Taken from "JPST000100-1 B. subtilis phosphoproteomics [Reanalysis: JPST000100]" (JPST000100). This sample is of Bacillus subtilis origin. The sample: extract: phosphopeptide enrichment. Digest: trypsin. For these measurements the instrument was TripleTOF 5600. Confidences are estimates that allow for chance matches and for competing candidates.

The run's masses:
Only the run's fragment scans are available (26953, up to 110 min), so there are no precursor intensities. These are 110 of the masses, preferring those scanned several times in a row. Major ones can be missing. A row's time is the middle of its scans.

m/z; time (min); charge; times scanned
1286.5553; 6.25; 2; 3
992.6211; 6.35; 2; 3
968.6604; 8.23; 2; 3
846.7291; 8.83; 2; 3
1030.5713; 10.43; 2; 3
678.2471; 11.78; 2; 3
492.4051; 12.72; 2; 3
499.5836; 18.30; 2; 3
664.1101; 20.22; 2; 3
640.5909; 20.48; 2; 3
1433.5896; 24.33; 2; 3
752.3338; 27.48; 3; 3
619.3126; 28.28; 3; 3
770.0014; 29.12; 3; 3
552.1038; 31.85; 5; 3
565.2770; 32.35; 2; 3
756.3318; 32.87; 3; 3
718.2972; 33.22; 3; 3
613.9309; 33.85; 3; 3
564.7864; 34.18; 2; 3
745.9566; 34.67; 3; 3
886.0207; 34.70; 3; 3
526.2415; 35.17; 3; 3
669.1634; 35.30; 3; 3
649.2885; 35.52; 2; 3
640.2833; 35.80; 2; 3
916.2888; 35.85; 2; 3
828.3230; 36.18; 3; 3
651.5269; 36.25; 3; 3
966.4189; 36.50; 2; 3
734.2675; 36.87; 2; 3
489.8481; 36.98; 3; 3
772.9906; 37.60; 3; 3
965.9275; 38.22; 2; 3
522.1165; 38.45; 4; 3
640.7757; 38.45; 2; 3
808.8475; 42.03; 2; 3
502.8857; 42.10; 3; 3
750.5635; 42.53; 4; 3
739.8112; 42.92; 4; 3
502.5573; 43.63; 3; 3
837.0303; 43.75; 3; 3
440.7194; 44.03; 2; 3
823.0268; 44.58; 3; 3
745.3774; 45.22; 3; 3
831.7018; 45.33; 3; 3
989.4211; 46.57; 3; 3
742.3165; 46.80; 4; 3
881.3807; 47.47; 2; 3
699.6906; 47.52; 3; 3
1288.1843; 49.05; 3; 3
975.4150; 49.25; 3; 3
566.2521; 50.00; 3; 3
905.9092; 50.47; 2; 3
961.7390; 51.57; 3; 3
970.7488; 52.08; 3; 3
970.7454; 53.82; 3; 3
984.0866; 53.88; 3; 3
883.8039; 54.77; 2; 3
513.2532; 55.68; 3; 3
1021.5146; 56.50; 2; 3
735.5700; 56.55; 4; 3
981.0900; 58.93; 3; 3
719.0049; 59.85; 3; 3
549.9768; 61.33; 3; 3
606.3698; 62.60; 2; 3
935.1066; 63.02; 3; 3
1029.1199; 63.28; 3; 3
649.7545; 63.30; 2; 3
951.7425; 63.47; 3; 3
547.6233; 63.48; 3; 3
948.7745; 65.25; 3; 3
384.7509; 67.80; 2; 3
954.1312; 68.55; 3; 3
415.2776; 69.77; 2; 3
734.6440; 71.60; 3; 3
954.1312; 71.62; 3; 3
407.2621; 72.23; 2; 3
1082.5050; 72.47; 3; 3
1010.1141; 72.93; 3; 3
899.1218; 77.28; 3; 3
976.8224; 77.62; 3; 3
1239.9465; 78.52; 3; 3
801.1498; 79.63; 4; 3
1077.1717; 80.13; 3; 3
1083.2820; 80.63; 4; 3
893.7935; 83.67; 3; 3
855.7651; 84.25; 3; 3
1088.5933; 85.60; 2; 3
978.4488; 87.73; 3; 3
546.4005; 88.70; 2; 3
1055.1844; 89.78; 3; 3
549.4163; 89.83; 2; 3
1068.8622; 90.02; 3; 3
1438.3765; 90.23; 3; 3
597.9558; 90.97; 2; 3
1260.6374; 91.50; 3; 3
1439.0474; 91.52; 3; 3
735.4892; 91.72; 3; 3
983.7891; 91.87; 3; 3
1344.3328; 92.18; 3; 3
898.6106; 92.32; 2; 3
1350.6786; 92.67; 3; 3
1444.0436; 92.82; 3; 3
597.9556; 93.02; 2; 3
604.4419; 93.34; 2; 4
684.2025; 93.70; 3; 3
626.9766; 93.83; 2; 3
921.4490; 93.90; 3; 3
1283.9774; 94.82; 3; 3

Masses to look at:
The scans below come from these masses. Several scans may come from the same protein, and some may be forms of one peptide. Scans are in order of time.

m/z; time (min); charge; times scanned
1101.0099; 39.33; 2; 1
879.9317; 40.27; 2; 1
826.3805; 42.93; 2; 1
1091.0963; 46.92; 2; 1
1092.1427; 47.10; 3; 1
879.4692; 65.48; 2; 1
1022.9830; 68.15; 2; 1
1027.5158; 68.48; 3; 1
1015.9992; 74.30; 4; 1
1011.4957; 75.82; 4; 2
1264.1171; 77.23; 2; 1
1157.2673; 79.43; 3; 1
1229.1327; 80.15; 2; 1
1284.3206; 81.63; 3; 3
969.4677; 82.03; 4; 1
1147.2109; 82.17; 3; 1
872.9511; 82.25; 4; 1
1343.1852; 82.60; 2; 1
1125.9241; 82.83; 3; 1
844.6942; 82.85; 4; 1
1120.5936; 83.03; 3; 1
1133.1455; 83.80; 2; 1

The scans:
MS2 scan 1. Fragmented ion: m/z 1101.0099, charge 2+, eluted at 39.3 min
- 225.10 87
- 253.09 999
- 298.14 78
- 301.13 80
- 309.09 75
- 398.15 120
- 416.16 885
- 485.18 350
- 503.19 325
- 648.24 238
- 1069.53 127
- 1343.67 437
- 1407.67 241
Assignment: DHYSYKPAETSM(ox)SAEELVK [tentative]
Peak annotations: a2+ 225.10 | b2+ 253.09 | int(HY) 301.13 | b3-H2O+ 398.15 | b3+ 416.16 | b4-H2O+ 485.18 | b4+ 503.19 | b5-H2O+ 648.24 | y13-CH4SO+ 1343.67 | y13+ 1407.67

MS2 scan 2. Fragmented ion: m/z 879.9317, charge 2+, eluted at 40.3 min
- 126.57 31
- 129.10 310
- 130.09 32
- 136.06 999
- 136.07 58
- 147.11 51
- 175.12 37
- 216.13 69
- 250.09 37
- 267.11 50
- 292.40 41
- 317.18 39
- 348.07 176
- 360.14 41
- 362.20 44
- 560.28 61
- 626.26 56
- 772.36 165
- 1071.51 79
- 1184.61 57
Assignment: SKTEELGIEPDFHEK [confident]
Peak annotations: y1-H2O+ 129.10 | y1-NH3+ 130.09 | y1+ 147.11 | b2+ 216.13 | b3+ 317.18 | int(TEE) 360.14 | y4+ 560.28 | int(PDFHE) 626.26 | y6+ 772.36 | y9+ 1071.51 | y10+ 1184.61

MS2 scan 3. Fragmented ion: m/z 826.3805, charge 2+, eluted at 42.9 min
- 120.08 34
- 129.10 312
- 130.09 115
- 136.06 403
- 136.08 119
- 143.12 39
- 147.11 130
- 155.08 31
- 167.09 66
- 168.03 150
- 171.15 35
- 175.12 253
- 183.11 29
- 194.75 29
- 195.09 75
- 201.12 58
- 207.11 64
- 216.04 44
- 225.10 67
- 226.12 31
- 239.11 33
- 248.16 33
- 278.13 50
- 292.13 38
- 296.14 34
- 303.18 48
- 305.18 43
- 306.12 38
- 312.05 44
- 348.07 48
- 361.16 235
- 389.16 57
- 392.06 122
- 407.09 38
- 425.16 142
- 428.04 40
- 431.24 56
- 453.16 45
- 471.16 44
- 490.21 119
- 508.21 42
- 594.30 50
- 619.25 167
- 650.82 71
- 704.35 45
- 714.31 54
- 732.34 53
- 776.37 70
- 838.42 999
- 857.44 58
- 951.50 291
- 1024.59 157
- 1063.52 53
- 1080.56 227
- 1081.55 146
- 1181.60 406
Assignment: EM(ox)GHTELPFYQQR [confident]
Peak annotations: Imm-F 120.08 | Imm-Y 136.08 | int(GH-CO) 167.09 | y1+ 175.12 | int(GH) 195.09 | int(HT) 239.11 | int(GHT-H2O) 278.13 | int(YQ) 292.13 | int(GHT) 296.14 | y2+ 303.18 | y3+ 431.24 | b4-H2O+ 453.16 | b4+ 471.16 | b5-CH4SO+ 508.21 | y4+ 594.30 | y10-H2O++ 650.82 | y6+ 838.42 | y7+ 951.50 | y8-NH3+ 1063.52 | y9+ 1181.60

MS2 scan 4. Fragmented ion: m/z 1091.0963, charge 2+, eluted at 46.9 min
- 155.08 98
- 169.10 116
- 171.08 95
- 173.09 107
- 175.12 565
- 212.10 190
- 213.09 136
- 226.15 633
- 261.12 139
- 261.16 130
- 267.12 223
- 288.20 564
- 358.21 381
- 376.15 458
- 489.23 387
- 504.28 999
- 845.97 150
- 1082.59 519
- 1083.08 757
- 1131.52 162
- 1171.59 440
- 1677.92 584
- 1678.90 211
Assignment: RLQKLLEESPSPALDSEIR [tentative]
Peak annotations: int(PA) 169.10 | y1+ 175.12 | y2+ 288.20 | y4+ 504.28 | precursor-NH3++ 1082.59 | y11+ 1171.59 | b15+ 1677.92

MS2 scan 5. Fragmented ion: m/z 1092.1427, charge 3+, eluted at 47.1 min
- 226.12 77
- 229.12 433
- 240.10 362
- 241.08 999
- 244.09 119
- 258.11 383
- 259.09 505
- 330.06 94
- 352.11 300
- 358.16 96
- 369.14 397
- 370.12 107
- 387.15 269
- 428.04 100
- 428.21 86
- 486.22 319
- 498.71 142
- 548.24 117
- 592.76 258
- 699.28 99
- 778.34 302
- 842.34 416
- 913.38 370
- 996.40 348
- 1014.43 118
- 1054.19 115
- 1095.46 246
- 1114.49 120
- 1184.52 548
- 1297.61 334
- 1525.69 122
Assignment: M(ox)AEEEHVATVALVEKNEEDENEEEQEEV [tentative]
Peak annotations: y2-H2O+ 229.12 | int(EQ-H2O) 240.10 | int(EE-H2O) 241.08 | int(NE) 244.09 | int(EQ) 258.11 | int(EE) 259.09 | y3-H2O+ 358.16 | int(EEQ-H2O) 369.14 | int(EEQ) 387.15 | y4-H2O+ 486.22 | b9-H2O++ 498.71 | b10-H2O++ 548.24 | b11++ 592.76 | b7-CH4SO+ 778.34 | b7+ 842.34 | b8+ 913.38 | b9-H2O+ 996.40 | b9+ 1014.43 | b10-H2O+ 1095.46 | b11+ 1184.52 | b12+ 1297.61 | b14+ 1525.69

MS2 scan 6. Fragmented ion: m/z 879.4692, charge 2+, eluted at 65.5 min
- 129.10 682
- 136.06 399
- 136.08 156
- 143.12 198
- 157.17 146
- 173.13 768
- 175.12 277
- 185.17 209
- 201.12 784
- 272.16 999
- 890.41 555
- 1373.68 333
Assignment: TVAILEQLTEEQLDR [fairly confident]
Peak annotations: a2+ 173.13 | y1+ 175.12 | b2+ 201.12 | b3+ 272.16 | y7+ 890.41 | y11+ 1373.68

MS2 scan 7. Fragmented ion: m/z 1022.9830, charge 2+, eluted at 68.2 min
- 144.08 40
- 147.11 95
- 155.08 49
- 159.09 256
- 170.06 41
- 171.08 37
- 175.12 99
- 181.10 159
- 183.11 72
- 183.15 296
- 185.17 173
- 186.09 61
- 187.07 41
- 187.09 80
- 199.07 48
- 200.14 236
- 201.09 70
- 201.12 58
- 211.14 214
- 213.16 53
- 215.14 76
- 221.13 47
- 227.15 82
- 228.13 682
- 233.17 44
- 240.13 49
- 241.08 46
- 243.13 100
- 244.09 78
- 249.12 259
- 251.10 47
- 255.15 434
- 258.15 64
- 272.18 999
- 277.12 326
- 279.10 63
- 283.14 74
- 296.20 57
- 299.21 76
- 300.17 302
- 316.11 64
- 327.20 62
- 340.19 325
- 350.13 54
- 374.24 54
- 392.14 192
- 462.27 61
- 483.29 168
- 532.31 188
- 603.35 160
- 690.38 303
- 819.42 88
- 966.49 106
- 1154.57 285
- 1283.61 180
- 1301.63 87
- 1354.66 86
Assignment: WIFEDAESTFESAGTNIK [confident]
Peak annotations: y1+ 147.11 | Imm-W 159.09 | a2+ 272.18 | b2+ 300.17 | int(EDA) 316.11 | y3+ 374.24 | int(FED) 392.14 | y5+ 532.31 | y6+ 603.35 | y7+ 690.38 | y8+ 819.42 | y9+ 966.49 | y11+ 1154.57 | y12+ 1283.61 | y13+ 1354.66

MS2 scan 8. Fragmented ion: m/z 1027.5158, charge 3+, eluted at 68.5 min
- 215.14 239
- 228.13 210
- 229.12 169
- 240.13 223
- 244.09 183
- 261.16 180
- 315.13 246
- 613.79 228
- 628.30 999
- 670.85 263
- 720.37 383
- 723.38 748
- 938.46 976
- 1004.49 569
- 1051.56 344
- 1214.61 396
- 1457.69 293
Assignment: KDEIIEEFHNIAIAQDYISQGGLSYAR [fairly confident]
Peak annotations: int(NI) 228.13 | int(QD) 244.09 | int(AQD) 315.13 | b10++ 628.30 | b12++ 720.37 | y7+ 723.38 | y9+ 938.46 | b8+ 1004.49 | y10+ 1051.56 | y11+ 1214.61 | y13+ 1457.69

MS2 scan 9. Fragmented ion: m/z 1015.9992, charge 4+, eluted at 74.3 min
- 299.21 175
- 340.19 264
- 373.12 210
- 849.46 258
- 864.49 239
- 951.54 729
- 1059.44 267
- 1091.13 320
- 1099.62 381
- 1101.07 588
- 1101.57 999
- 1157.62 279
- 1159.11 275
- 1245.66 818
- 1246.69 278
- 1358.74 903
Assignment: GVQGM(ox)GTNEDDFVEHLISTSTHDTILFFSNKGKVYR selected as M+2 [tentative]
Peak annotations: y7+ 864.49 | y8+ 951.54 | y19++ 1101.07 | y19++ isotope 1101.57 | y20++ 1157.62 | y10+ 1245.66 | y11+ 1358.74

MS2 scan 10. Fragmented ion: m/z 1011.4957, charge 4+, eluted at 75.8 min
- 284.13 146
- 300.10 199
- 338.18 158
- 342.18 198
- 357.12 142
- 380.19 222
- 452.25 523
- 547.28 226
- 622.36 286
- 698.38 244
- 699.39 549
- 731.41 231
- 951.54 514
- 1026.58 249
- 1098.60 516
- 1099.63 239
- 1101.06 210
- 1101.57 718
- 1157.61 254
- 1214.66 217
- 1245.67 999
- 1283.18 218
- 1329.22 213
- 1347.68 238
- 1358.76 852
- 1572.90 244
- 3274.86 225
Assignment: GVQGMGTNEDDFVEHLISTSTHDTILFFSNKGKVYR [fairly confident]
Peak annotations: y2+ 338.18 | b4+ 342.18 | int(EHL) 380.19 | y5+ 622.36 | y8+ 951.54 | y9+ 1098.60 | y19++ 1101.06 | y20++ 1157.61 | y10+ 1245.67 | y11+ 1358.76 | y13+ 1572.90

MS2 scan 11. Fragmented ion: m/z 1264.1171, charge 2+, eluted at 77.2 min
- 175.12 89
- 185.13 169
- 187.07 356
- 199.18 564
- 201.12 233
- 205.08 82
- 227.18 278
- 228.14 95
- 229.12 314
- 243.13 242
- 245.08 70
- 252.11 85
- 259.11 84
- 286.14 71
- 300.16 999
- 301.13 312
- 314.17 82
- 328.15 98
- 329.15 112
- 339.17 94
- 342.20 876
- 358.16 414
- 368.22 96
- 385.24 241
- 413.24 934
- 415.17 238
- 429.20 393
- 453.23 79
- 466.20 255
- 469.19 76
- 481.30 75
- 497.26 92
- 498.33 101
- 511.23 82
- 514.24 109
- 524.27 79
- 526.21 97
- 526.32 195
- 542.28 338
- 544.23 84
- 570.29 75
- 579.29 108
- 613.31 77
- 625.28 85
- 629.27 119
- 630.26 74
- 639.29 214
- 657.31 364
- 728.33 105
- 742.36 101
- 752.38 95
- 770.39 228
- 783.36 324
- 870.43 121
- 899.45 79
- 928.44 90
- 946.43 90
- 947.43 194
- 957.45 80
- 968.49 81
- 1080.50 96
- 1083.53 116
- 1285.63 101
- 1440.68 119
Assignment: LIDALEDLEDVQQVYHNVDLGE [fairly confident]
Peak annotations: int(AL) 185.13 | y2-H2O+ 187.07 | a2+ 199.18 | int(ID-CO) 201.12 | y2+ 205.08 | b2+ 227.18 | int(VQ) 228.14 | int(ID) 229.12 | int(LE) 243.13 | int(ED) 245.08 | int(HN) 252.11 | int(DLG) 286.14 | y3-H2O+ 300.16 | int(YH) 301.13 | int(ALE) 314.17 | int(NVD) 329.15 | b3+ 342.20 | int(LED) 358.16 | a4+ 385.24 | b4+ 413.24 | int(YHN) 415.17 | int(DALE) 429.20 | int(HNVD) 466.20 | a5+ 498.33 | int(VYHN) 514.24 | b5+ 526.32 | b7-H2O+ 752.38 | b7+ 770.39 | y7+ 783.36 | y8+ 946.43

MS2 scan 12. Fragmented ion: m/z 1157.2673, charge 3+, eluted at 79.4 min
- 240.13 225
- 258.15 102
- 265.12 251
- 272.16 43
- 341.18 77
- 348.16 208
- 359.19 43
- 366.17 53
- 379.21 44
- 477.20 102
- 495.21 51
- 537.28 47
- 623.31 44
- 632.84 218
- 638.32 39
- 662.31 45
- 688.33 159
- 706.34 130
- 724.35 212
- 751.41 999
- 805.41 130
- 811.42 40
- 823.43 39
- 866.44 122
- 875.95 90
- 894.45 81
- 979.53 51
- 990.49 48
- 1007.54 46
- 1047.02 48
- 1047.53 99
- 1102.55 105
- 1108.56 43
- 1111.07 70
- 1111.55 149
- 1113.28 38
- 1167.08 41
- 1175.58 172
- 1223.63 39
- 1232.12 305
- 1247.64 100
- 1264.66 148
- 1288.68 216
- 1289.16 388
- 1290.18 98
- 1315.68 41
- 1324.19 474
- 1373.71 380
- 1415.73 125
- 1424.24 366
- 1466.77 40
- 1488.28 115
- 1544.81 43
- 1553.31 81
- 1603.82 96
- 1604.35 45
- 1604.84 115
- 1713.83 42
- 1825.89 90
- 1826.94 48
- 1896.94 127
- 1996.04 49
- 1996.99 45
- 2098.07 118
Assignment: TYTEKTVAILEQLTEEQLDREIDLTSAFGR [confident]
Peak annotations: int(EK-H2O) 240.13 | int(EK) 258.15 | b2+ 265.12 | int(TVA) 272.16 | int(TEK-H2O) 341.18 | b3-H2O+ 348.16 | int(TEK) 359.19 | b3+ 366.17 | y3+ 379.21 | b4-H2O+ 477.20 | b4+ 495.21 | y5+ 537.28 | b5+ 623.31 | y11++ 632.84 | y6+ 638.32 | b6-H2O+ 706.34 | b6+ 724.35 | y7+ 751.41 | b7-H2O+ 805.41 | b7+ 823.43 | y8+ 866.44 | b8+ 894.45 | y9+ 979.53 | y17++ 990.49 | b9+ 1007.54 | y18++ 1047.02 | y18++ isotope 1047.53 | y19-NH3++ 1102.55 | y10+ 1108.56 | y19++ 1111.07 | y20-NH3++ 1167.08 | y20++ 1175.58 | y21-NH3++ 1223.63 | y21++ 1232.12 | y11-NH3+ 1247.64 | y11+ 1264.66 | y22++ 1288.68 | y23-NH3++ 1315.68 | y23++ 1324.19 | y24++ 1373.71 | y25-NH3++ 1415.73 | y25++ 1424.24 | y26++ 1488.28 | y14-NH3+ 1603.82

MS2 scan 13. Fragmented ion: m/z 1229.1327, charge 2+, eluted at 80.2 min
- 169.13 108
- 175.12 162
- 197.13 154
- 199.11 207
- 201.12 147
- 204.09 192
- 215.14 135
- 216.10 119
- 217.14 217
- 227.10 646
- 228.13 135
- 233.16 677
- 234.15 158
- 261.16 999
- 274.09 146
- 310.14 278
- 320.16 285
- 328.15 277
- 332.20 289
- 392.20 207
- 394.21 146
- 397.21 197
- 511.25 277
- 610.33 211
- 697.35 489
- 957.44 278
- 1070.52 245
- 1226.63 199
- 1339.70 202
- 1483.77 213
Assignment: IFATPETLTGSLGVIMESVNYSK [confident]
Peak annotations: int(TL-H2O) 197.13 | int(TP) 199.11 | int(SL) 201.12 | int(TL) 215.14 | int(PE) 227.10 | a2+ 233.16 | y2+ 234.15 | b2+ 261.16 | int(TPE-H2O) 310.14 | int(FAT) 320.16 | int(TPE) 328.15 | b3+ 332.20 | y3+ 397.21 | y4+ 511.25 | y5+ 610.33 | y6+ 697.35 | y8+ 957.44 | y9+ 1070.52 | y11+ 1226.63 | y12+ 1339.70 | y14+ 1483.77

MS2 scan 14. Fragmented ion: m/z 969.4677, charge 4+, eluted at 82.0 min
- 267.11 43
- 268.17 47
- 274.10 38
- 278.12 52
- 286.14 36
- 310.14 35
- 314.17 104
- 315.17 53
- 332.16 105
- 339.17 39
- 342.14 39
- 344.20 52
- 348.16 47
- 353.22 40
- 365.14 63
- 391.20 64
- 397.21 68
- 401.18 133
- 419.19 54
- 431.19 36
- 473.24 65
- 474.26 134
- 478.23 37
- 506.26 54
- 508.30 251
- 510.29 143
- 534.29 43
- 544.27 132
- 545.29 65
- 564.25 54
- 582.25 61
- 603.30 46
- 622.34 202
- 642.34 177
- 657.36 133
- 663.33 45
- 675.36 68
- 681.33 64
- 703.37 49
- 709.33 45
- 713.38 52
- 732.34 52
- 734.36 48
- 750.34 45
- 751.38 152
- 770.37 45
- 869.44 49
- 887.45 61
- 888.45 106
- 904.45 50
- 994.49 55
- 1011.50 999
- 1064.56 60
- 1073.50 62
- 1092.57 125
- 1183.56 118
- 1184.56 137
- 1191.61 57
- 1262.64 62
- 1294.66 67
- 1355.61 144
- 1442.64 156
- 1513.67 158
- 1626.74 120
Assignment: unidentified

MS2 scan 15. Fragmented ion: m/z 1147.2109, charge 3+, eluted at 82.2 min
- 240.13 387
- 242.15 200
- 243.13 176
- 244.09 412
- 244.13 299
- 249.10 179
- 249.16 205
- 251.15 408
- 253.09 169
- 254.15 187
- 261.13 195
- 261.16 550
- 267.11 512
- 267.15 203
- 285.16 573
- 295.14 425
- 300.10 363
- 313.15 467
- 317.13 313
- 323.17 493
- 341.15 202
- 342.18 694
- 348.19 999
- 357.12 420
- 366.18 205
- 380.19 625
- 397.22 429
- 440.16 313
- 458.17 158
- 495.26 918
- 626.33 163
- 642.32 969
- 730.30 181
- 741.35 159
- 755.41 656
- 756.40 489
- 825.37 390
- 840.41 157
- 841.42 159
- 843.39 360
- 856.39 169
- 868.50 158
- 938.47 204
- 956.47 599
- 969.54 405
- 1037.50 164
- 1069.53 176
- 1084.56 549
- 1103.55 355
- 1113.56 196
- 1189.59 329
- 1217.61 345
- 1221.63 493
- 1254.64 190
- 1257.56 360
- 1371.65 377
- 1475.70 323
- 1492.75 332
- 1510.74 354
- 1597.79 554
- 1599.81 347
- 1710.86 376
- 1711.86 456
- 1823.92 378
Compared with scan 10, this peptide measures about 603.34 Da lighter. Recurring here: scan 10's b4+. Moved by the same mass: that scan's y8+ to 348.19 (y3+ here), y9+ to 495.26 (y4+ here), y10+ to 642.32 (y5+ here), y11+ to 755.41 (y6+ here), y13+ to 969.54 (y8+ here).
Assignment: GVQGMGTNEDDFVEHLISTSTHDTILFFSNK [confident]
Peak annotations: int(NE) 244.09 | y2-NH3+ 244.13 | int(HL) 251.15 | int(HD) 253.09 | y2+ 261.16 | b3-H2O+ 267.15 | b3+ 285.16 | y5-NH3++ 313.15 | int(QGM) 317.13 | b4+ 342.18 | y3+ 348.19 | int(VEH) 366.18 | int(EHL) 380.19 | y4+ 495.26 | y5+ 642.32 | y6+ 755.41 | y7+ 868.50 | y8+ 969.54 | y9+ 1084.56 | y21-NH3++ 1217.61 | y10+ 1221.63 | y26-NH3++ 1475.70 | y13-H2O+ 1492.75 | y13+ 1510.74 | y14+ 1597.79 | y15+ 1710.86 | y15+ isotope 1711.86 | y16+ 1823.92

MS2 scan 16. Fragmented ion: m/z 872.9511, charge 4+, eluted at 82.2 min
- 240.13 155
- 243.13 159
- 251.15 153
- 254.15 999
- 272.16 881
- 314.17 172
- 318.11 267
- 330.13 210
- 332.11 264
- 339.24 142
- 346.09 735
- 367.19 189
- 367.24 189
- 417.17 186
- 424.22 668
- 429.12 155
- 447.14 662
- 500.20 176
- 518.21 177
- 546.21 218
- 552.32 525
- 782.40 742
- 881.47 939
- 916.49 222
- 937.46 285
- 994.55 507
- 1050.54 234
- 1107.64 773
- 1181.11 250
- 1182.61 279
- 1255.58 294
Assignment: GITLTDDDVVVGMEILEEESHVLIVTEKGYGK [fairly confident]
Peak annotations: int(EI) 243.13 | b3-H2O+ 254.15 | b3+ 272.16 | int(DVV) 314.17 | int(GME) 318.11 | int(DDV) 330.13 | int(TDD) 332.11 | int(DDD) 346.09 | y3+ 367.19 | b4-H2O+ 367.24 | y4+ 424.22 | int(TDDD) 447.14 | y5+ 552.32 | y7+ 782.40 | y8+ 881.47 | y9+ 994.55 | y10+ 1107.64 | y21++ 1181.11

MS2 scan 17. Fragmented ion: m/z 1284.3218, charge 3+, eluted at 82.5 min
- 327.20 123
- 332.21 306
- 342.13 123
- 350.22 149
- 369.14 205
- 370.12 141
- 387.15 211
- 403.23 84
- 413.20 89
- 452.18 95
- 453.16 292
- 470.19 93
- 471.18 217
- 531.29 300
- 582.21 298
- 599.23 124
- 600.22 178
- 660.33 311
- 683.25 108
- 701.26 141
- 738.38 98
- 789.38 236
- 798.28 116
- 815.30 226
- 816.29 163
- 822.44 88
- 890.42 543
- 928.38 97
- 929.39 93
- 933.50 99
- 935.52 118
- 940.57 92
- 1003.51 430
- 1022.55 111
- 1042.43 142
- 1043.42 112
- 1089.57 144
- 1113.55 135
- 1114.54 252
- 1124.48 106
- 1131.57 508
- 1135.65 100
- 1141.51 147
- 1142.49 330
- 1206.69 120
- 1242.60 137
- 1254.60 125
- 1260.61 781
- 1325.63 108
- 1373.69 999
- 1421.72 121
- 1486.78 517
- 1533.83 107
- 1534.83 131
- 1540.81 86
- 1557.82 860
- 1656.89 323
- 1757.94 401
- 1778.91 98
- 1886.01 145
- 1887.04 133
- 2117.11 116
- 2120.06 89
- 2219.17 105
Assignment: QEETETDLNVLAKTYTEKTVAILEQLTEEQLDR [fairly confident]
Peak annotations: int(LNV) 327.20 | b3-H2O+ 369.14 | b3-NH3+ 370.12 | b3+ 387.15 | y3+ 403.23 | b4-H2O+ 470.19 | b4-NH3+ 471.18 | y4+ 531.29 | b5-NH3+ 600.22 | y5+ 660.33 | b6-NH3+ 701.26 | y6+ 789.38 | b7-H2O+ 815.30 | b7-NH3+ 816.29 | y7+ 890.42 | y8+ 1003.51 | b9-H2O+ 1042.43 | b9-NH3+ 1043.42 | y9-H2O+ 1113.55 | y9-NH3+ 1114.54 | y9+ 1131.57 | b10-H2O+ 1141.51 | b10-NH3+ 1142.49 | y10-H2O+ 1242.60 | b11-H2O+ 1254.60 | y10+ 1260.61 | b12-H2O+ 1325.63 | y11+ 1373.69 | y12+ 1486.78 | y13+ 1557.82 | y14+ 1656.89 | y15+ 1757.94

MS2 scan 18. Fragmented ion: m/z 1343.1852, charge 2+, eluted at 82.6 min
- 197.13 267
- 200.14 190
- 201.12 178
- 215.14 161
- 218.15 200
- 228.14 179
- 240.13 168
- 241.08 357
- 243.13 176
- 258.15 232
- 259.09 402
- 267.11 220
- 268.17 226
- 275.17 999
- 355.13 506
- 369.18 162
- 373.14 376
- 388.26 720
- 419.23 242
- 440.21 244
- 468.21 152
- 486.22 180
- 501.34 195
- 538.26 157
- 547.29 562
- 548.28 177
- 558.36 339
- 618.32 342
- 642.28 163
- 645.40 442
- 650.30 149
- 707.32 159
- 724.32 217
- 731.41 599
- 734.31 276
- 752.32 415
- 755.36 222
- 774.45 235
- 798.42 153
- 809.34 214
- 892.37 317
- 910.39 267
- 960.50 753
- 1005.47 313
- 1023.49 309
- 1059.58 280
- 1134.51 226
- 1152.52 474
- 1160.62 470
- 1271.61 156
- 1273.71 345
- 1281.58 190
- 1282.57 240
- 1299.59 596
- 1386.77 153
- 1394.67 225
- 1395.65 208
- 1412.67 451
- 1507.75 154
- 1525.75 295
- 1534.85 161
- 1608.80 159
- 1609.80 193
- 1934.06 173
Assignment: EENIEHGTIEFIITVGEESGLIGAK [confident]
Peak annotations: int(TI-H2O) 197.13 | y2-H2O+ 200.14 | y2-NH3+ 201.12 | int(TI) 215.14 | y2+ 218.15 | int(NI) 228.14 | b2-H2O+ 241.08 | int(IE) 243.13 | y3-NH3+ 258.15 | b2+ 259.09 | int(EH) 267.11 | y3+ 275.17 | b3-H2O+ 355.13 | b3+ 373.14 | y4+ 388.26 | b4-H2O+ 468.21 | b4+ 486.22 | y5+ 501.34 | y6+ 558.36 | y7+ 645.40 | b6-H2O+ 734.31 | b6+ 752.32 | y8+ 774.45 | b7+ 809.34 | b8-H2O+ 892.37 | b8+ 910.39 | y10+ 960.50 | b9-H2O+ 1005.47 | b9+ 1023.49 | y11+ 1059.58 | b10-H2O+ 1134.51 | b10+ 1152.52 | y12+ 1160.62 | y13+ 1273.71 | b11-H2O+ 1281.58 | b11-NH3+ 1282.57 | b11+ 1299.59 | y14+ 1386.77 | b12-H2O+ 1394.67 | b12-NH3+ 1395.65 | b12+ 1412.67 | b13-H2O+ 1507.75 | b13+ 1525.75 | b14-H2O+ 1608.80 | b14-NH3+ 1609.80 | y19+ 1934.06

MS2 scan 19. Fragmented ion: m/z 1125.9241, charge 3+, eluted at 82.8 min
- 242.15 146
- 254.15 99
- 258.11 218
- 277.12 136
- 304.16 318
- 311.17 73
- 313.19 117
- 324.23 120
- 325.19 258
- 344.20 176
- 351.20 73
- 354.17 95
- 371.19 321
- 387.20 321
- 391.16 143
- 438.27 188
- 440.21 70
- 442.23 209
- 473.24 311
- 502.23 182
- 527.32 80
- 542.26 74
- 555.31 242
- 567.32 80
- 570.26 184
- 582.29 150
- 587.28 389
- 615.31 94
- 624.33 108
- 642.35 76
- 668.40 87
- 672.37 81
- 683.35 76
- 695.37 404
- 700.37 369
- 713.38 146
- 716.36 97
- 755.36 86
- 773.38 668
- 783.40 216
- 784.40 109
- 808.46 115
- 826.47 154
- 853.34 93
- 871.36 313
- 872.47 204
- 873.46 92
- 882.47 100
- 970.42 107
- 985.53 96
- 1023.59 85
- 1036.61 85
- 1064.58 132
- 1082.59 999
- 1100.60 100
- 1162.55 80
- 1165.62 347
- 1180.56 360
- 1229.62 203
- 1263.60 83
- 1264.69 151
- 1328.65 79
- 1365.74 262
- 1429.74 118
Assignment: IALQELSAPLIPVFENITVM(ox)PLVGTIDT(ph)ER [confident]
Peak annotations: int(LQ) 242.15 | int(QE) 258.11 | int(FE) 277.12 | y2+ 304.16 | int(ALQ) 313.19 | int(PLI) 324.23 | int(PVF) 344.20 | int(LQE) 371.19 | y3-H3PO4+ 387.20 | int(FEN) 391.16 | int(ALQE) 442.23 | int(PVFE) 473.24 | y4-H3PO4+ 502.23 | a5+ 527.32 | y9++ 542.26 | b5+ 555.31 | int(PVFEN) 587.28 | y5-H3PO4+ 615.31 | b6+ 668.40 | int(PVFENI) 700.37 | y6-H3PO4+ 716.36 | y13-H2O++ 755.36 | y7-H3PO4+ 773.38 | b8-H2O+ 808.46 | b8+ 826.47 | y7-H2O+ 853.34 | y7+ 871.36 | y8+ 970.42 | y9-H3PO4+ 985.53 | b10+ 1036.61 | y10-H3PO4+ 1082.59 | y10-H2O+ 1162.55 | y10+ 1180.56 | y11-H3PO4+ 1229.62 | y11-CH4SO+ 1263.60 | y13-H3PO4+ 1429.74

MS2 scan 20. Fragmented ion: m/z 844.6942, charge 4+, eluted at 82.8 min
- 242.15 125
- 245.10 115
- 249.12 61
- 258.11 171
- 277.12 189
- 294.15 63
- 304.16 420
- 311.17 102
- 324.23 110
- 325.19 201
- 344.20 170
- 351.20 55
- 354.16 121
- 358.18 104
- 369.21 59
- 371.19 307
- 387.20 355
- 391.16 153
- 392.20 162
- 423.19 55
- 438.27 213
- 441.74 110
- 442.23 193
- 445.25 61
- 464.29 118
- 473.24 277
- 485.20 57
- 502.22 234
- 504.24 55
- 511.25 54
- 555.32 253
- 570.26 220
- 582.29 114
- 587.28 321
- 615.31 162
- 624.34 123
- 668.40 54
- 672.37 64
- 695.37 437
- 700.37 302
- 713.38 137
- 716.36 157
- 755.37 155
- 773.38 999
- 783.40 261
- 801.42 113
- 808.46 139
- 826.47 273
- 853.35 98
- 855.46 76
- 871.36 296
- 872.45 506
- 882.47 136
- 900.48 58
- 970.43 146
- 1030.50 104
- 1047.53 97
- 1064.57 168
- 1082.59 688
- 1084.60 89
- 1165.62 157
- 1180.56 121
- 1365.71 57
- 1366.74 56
Same neutral mass as scan 19, in a different charge state and at about the same time. Recurring here: that scan's b5+, b6+, b8+, y2+, y7+, y8+ and y10+.
Assignment: IALQELSAPLIPVFENITVM(ox)PLVGTIDT(ph)ER [fairly confident]
Peak annotations: int(LQ) 242.15 | int(M(ox)P) 245.10 | int(FE-CO) 249.12 | int(QE) 258.11 | int(FE) 277.12 | y2+ 304.16 | int(PLI) 324.23 | int(PVF) 344.20 | int(M(ox)PL) 358.18 | int(LSAP) 369.21 | int(LQE) 371.19 | y3-H3PO4+ 387.20 | int(FEN) 391.16 | int(ALQE) 442.23 | int(PVFE) 473.24 | y4-H3PO4+ 502.22 | int(FENI) 504.24 | b5+ 555.32 | int(PVFEN) 587.28 | y5-H3PO4+ 615.31 | b6+ 668.40 | int(PVFENI) 700.37 | y6-H3PO4+ 716.36 | y7-H3PO4+ 773.38 | b8-H2O+ 808.46 | b8+ 826.47 | y7-H2O+ 853.35 | y7+ 871.36 | y8-H3PO4+ 872.45 | y8+ 970.43 | y10-H3PO4+ 1082.59 | y10+ 1180.56

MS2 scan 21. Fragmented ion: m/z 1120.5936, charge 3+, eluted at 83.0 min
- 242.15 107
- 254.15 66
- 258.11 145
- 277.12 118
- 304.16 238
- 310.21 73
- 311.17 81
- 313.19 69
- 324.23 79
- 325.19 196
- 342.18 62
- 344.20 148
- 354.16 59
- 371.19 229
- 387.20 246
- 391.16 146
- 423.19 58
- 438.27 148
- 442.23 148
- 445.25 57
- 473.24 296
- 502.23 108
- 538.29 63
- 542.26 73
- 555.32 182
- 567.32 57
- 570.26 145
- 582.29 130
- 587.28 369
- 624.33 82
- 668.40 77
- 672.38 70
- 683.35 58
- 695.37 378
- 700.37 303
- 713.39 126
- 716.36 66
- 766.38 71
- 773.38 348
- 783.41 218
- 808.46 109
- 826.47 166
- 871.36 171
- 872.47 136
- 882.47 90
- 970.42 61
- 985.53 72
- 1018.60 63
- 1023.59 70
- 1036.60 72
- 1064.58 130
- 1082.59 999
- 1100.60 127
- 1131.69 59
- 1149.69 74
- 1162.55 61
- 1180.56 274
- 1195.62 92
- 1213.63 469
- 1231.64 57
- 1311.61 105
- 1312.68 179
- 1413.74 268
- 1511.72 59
Compared with scan 20, the neutral mass is about 15.99 Da lighter. Recurring here: that scan's b5+, b6+, b8+, y2+, y7+, y8+ and y10+.
Assignment: IALQELSAPLIPVFENITVMPLVGTIDT(ph)ER [confident]
Peak annotations: int(LQ) 242.15 | int(QE) 258.11 | int(FE) 277.12 | y2+ 304.16 | int(IPV) 310.21 | int(ALQ) 313.19 | int(PLI) 324.23 | int(MPL) 342.18 | int(PVF) 344.20 | int(LQE) 371.19 | y3-H3PO4+ 387.20 | int(FEN) 391.16 | int(ALQE) 442.23 | int(ITVM) 445.25 | int(PVFE) 473.24 | y4-H3PO4+ 502.23 | b5-NH3+ 538.29 | y9++ 542.26 | b5+ 555.32 | int(PVFEN) 587.28 | b6+ 668.40 | int(PVFENI) 700.37 | y6-H3PO4+ 716.36 | y7-H3PO4+ 773.38 | b8-H2O+ 808.46 | b8+ 826.47 | y7+ 871.36 | y8+ 970.42 | y9-H3PO4+ 985.53 | b10-H2O+ 1018.60 | b10+ 1036.60 | y10-H3PO4+ 1082.59 | b11-H2O+ 1131.69 | b11+ 1149.69 | y10-H2O+ 1162.55 | y10+ 1180.56 | y11-H3PO4+ 1213.63 | y11+ 1311.61 | y12-H3PO4+ 1312.68 | y13-H3PO4+ 1413.74 | y13+ 1511.72

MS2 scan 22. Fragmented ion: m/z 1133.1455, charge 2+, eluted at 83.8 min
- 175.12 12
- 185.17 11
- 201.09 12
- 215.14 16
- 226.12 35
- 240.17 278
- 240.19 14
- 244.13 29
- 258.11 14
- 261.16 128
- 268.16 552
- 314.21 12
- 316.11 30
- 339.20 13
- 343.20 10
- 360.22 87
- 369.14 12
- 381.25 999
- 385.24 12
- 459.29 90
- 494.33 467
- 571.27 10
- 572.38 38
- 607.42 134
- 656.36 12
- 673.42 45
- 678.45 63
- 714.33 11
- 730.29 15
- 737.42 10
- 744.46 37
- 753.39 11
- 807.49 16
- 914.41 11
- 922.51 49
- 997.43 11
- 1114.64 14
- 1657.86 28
Assignment: VTENEKAEKQVLLNIPVVNK [tentative]
Peak annotations: y2-NH3+ 244.13 | y2+ 261.16 | y3-NH3+ 343.20 | y3+ 360.22 | y4+ 459.29

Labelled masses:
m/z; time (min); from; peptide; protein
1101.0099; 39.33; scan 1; DHYSYKPAETSM(ox)SAEELVK (uncertain); yjoA, if the peptide is right
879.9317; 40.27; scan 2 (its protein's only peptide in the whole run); SKTEELGIEPDFHEK; lon1 (rests on one peptide)
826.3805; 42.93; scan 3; EM(ox)GHTELPFYQQR; yjoA
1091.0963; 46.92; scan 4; RLQKLLEESPSPALDSEIR (uncertain); accC1, if the peptide is right
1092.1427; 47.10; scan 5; M(ox)AEEEHVATVALVEKNEEDENEEEQEEV (uncertain); gyrA, if the peptide is right
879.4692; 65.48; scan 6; TVAILEQLTEEQLDR; yjoA
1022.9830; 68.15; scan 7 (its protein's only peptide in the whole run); WIFEDAESTFESAGTNIK; yvbJ (rests on one peptide)
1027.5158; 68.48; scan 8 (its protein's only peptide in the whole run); KDEIIEEFHNIAIAQDYISQGGLSYAR; fliG (rests on one peptide)
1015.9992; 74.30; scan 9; GVQGM(ox)GTNEDDFVEHLISTSTHDTILFFSNKGKVYR selected as M+2 (uncertain); gyrA, if the peptide is right
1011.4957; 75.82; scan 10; GVQGMGTNEDDFVEHLISTSTHDTILFFSNKGKVYR; gyrA
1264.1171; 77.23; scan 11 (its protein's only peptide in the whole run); LIDALEDLEDVQQVYHNVDLGE; yeeI (rests on one peptide)
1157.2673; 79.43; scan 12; TYTEKTVAILEQLTEEQLDREIDLTSAFGR; yjoA
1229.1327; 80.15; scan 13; IFATPETLTGSLGVIMESVNYSK; sppA
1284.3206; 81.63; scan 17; QEETETDLNVLAKTYTEKTVAILEQLTEEQLDR; yjoA
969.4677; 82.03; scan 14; unassigned; -
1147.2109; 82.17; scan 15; GVQGMGTNEDDFVEHLISTSTHDTILFFSNK; gyrA
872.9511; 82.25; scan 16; GITLTDDDVVVGMEILEEESHVLIVTEKGYGK; gyrA
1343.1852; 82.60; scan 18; EENIEHGTIEFIITVGEESGLIGAK; yqjE
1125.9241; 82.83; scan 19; IALQELSAPLIPVFENITVM(ox)PLVGTIDT(ph)ER; rsbRA
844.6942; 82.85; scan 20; IALQELSAPLIPVFENITVM(ox)PLVGTIDT(ph)ER; rsbRA
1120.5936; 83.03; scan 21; IALQELSAPLIPVFENITVMPLVGTIDT(ph)ER; rsbRA
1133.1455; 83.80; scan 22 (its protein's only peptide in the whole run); VTENEKAEKQVLLNIPVVNK (uncertain); Conjugal transfer protein (A0AAX3RQ28), if the peptide is right (rests on one peptide)

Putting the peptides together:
- Scans 3, 6, 12 and 17: 4 peptides of Uncharacterized protein YjoA (yjoA, O34334). These scans cover residues 71-113 and 141-153 of its 154 residues. Scan 1 may belong here too.
- Scans 10, 15 and 16: 3 peptides of DNA gyrase subunit A (gyrA, P05653). These scans cover residues 533-568 and 690-721 of its 821 residues. Scans 5 and 9 may belong here too.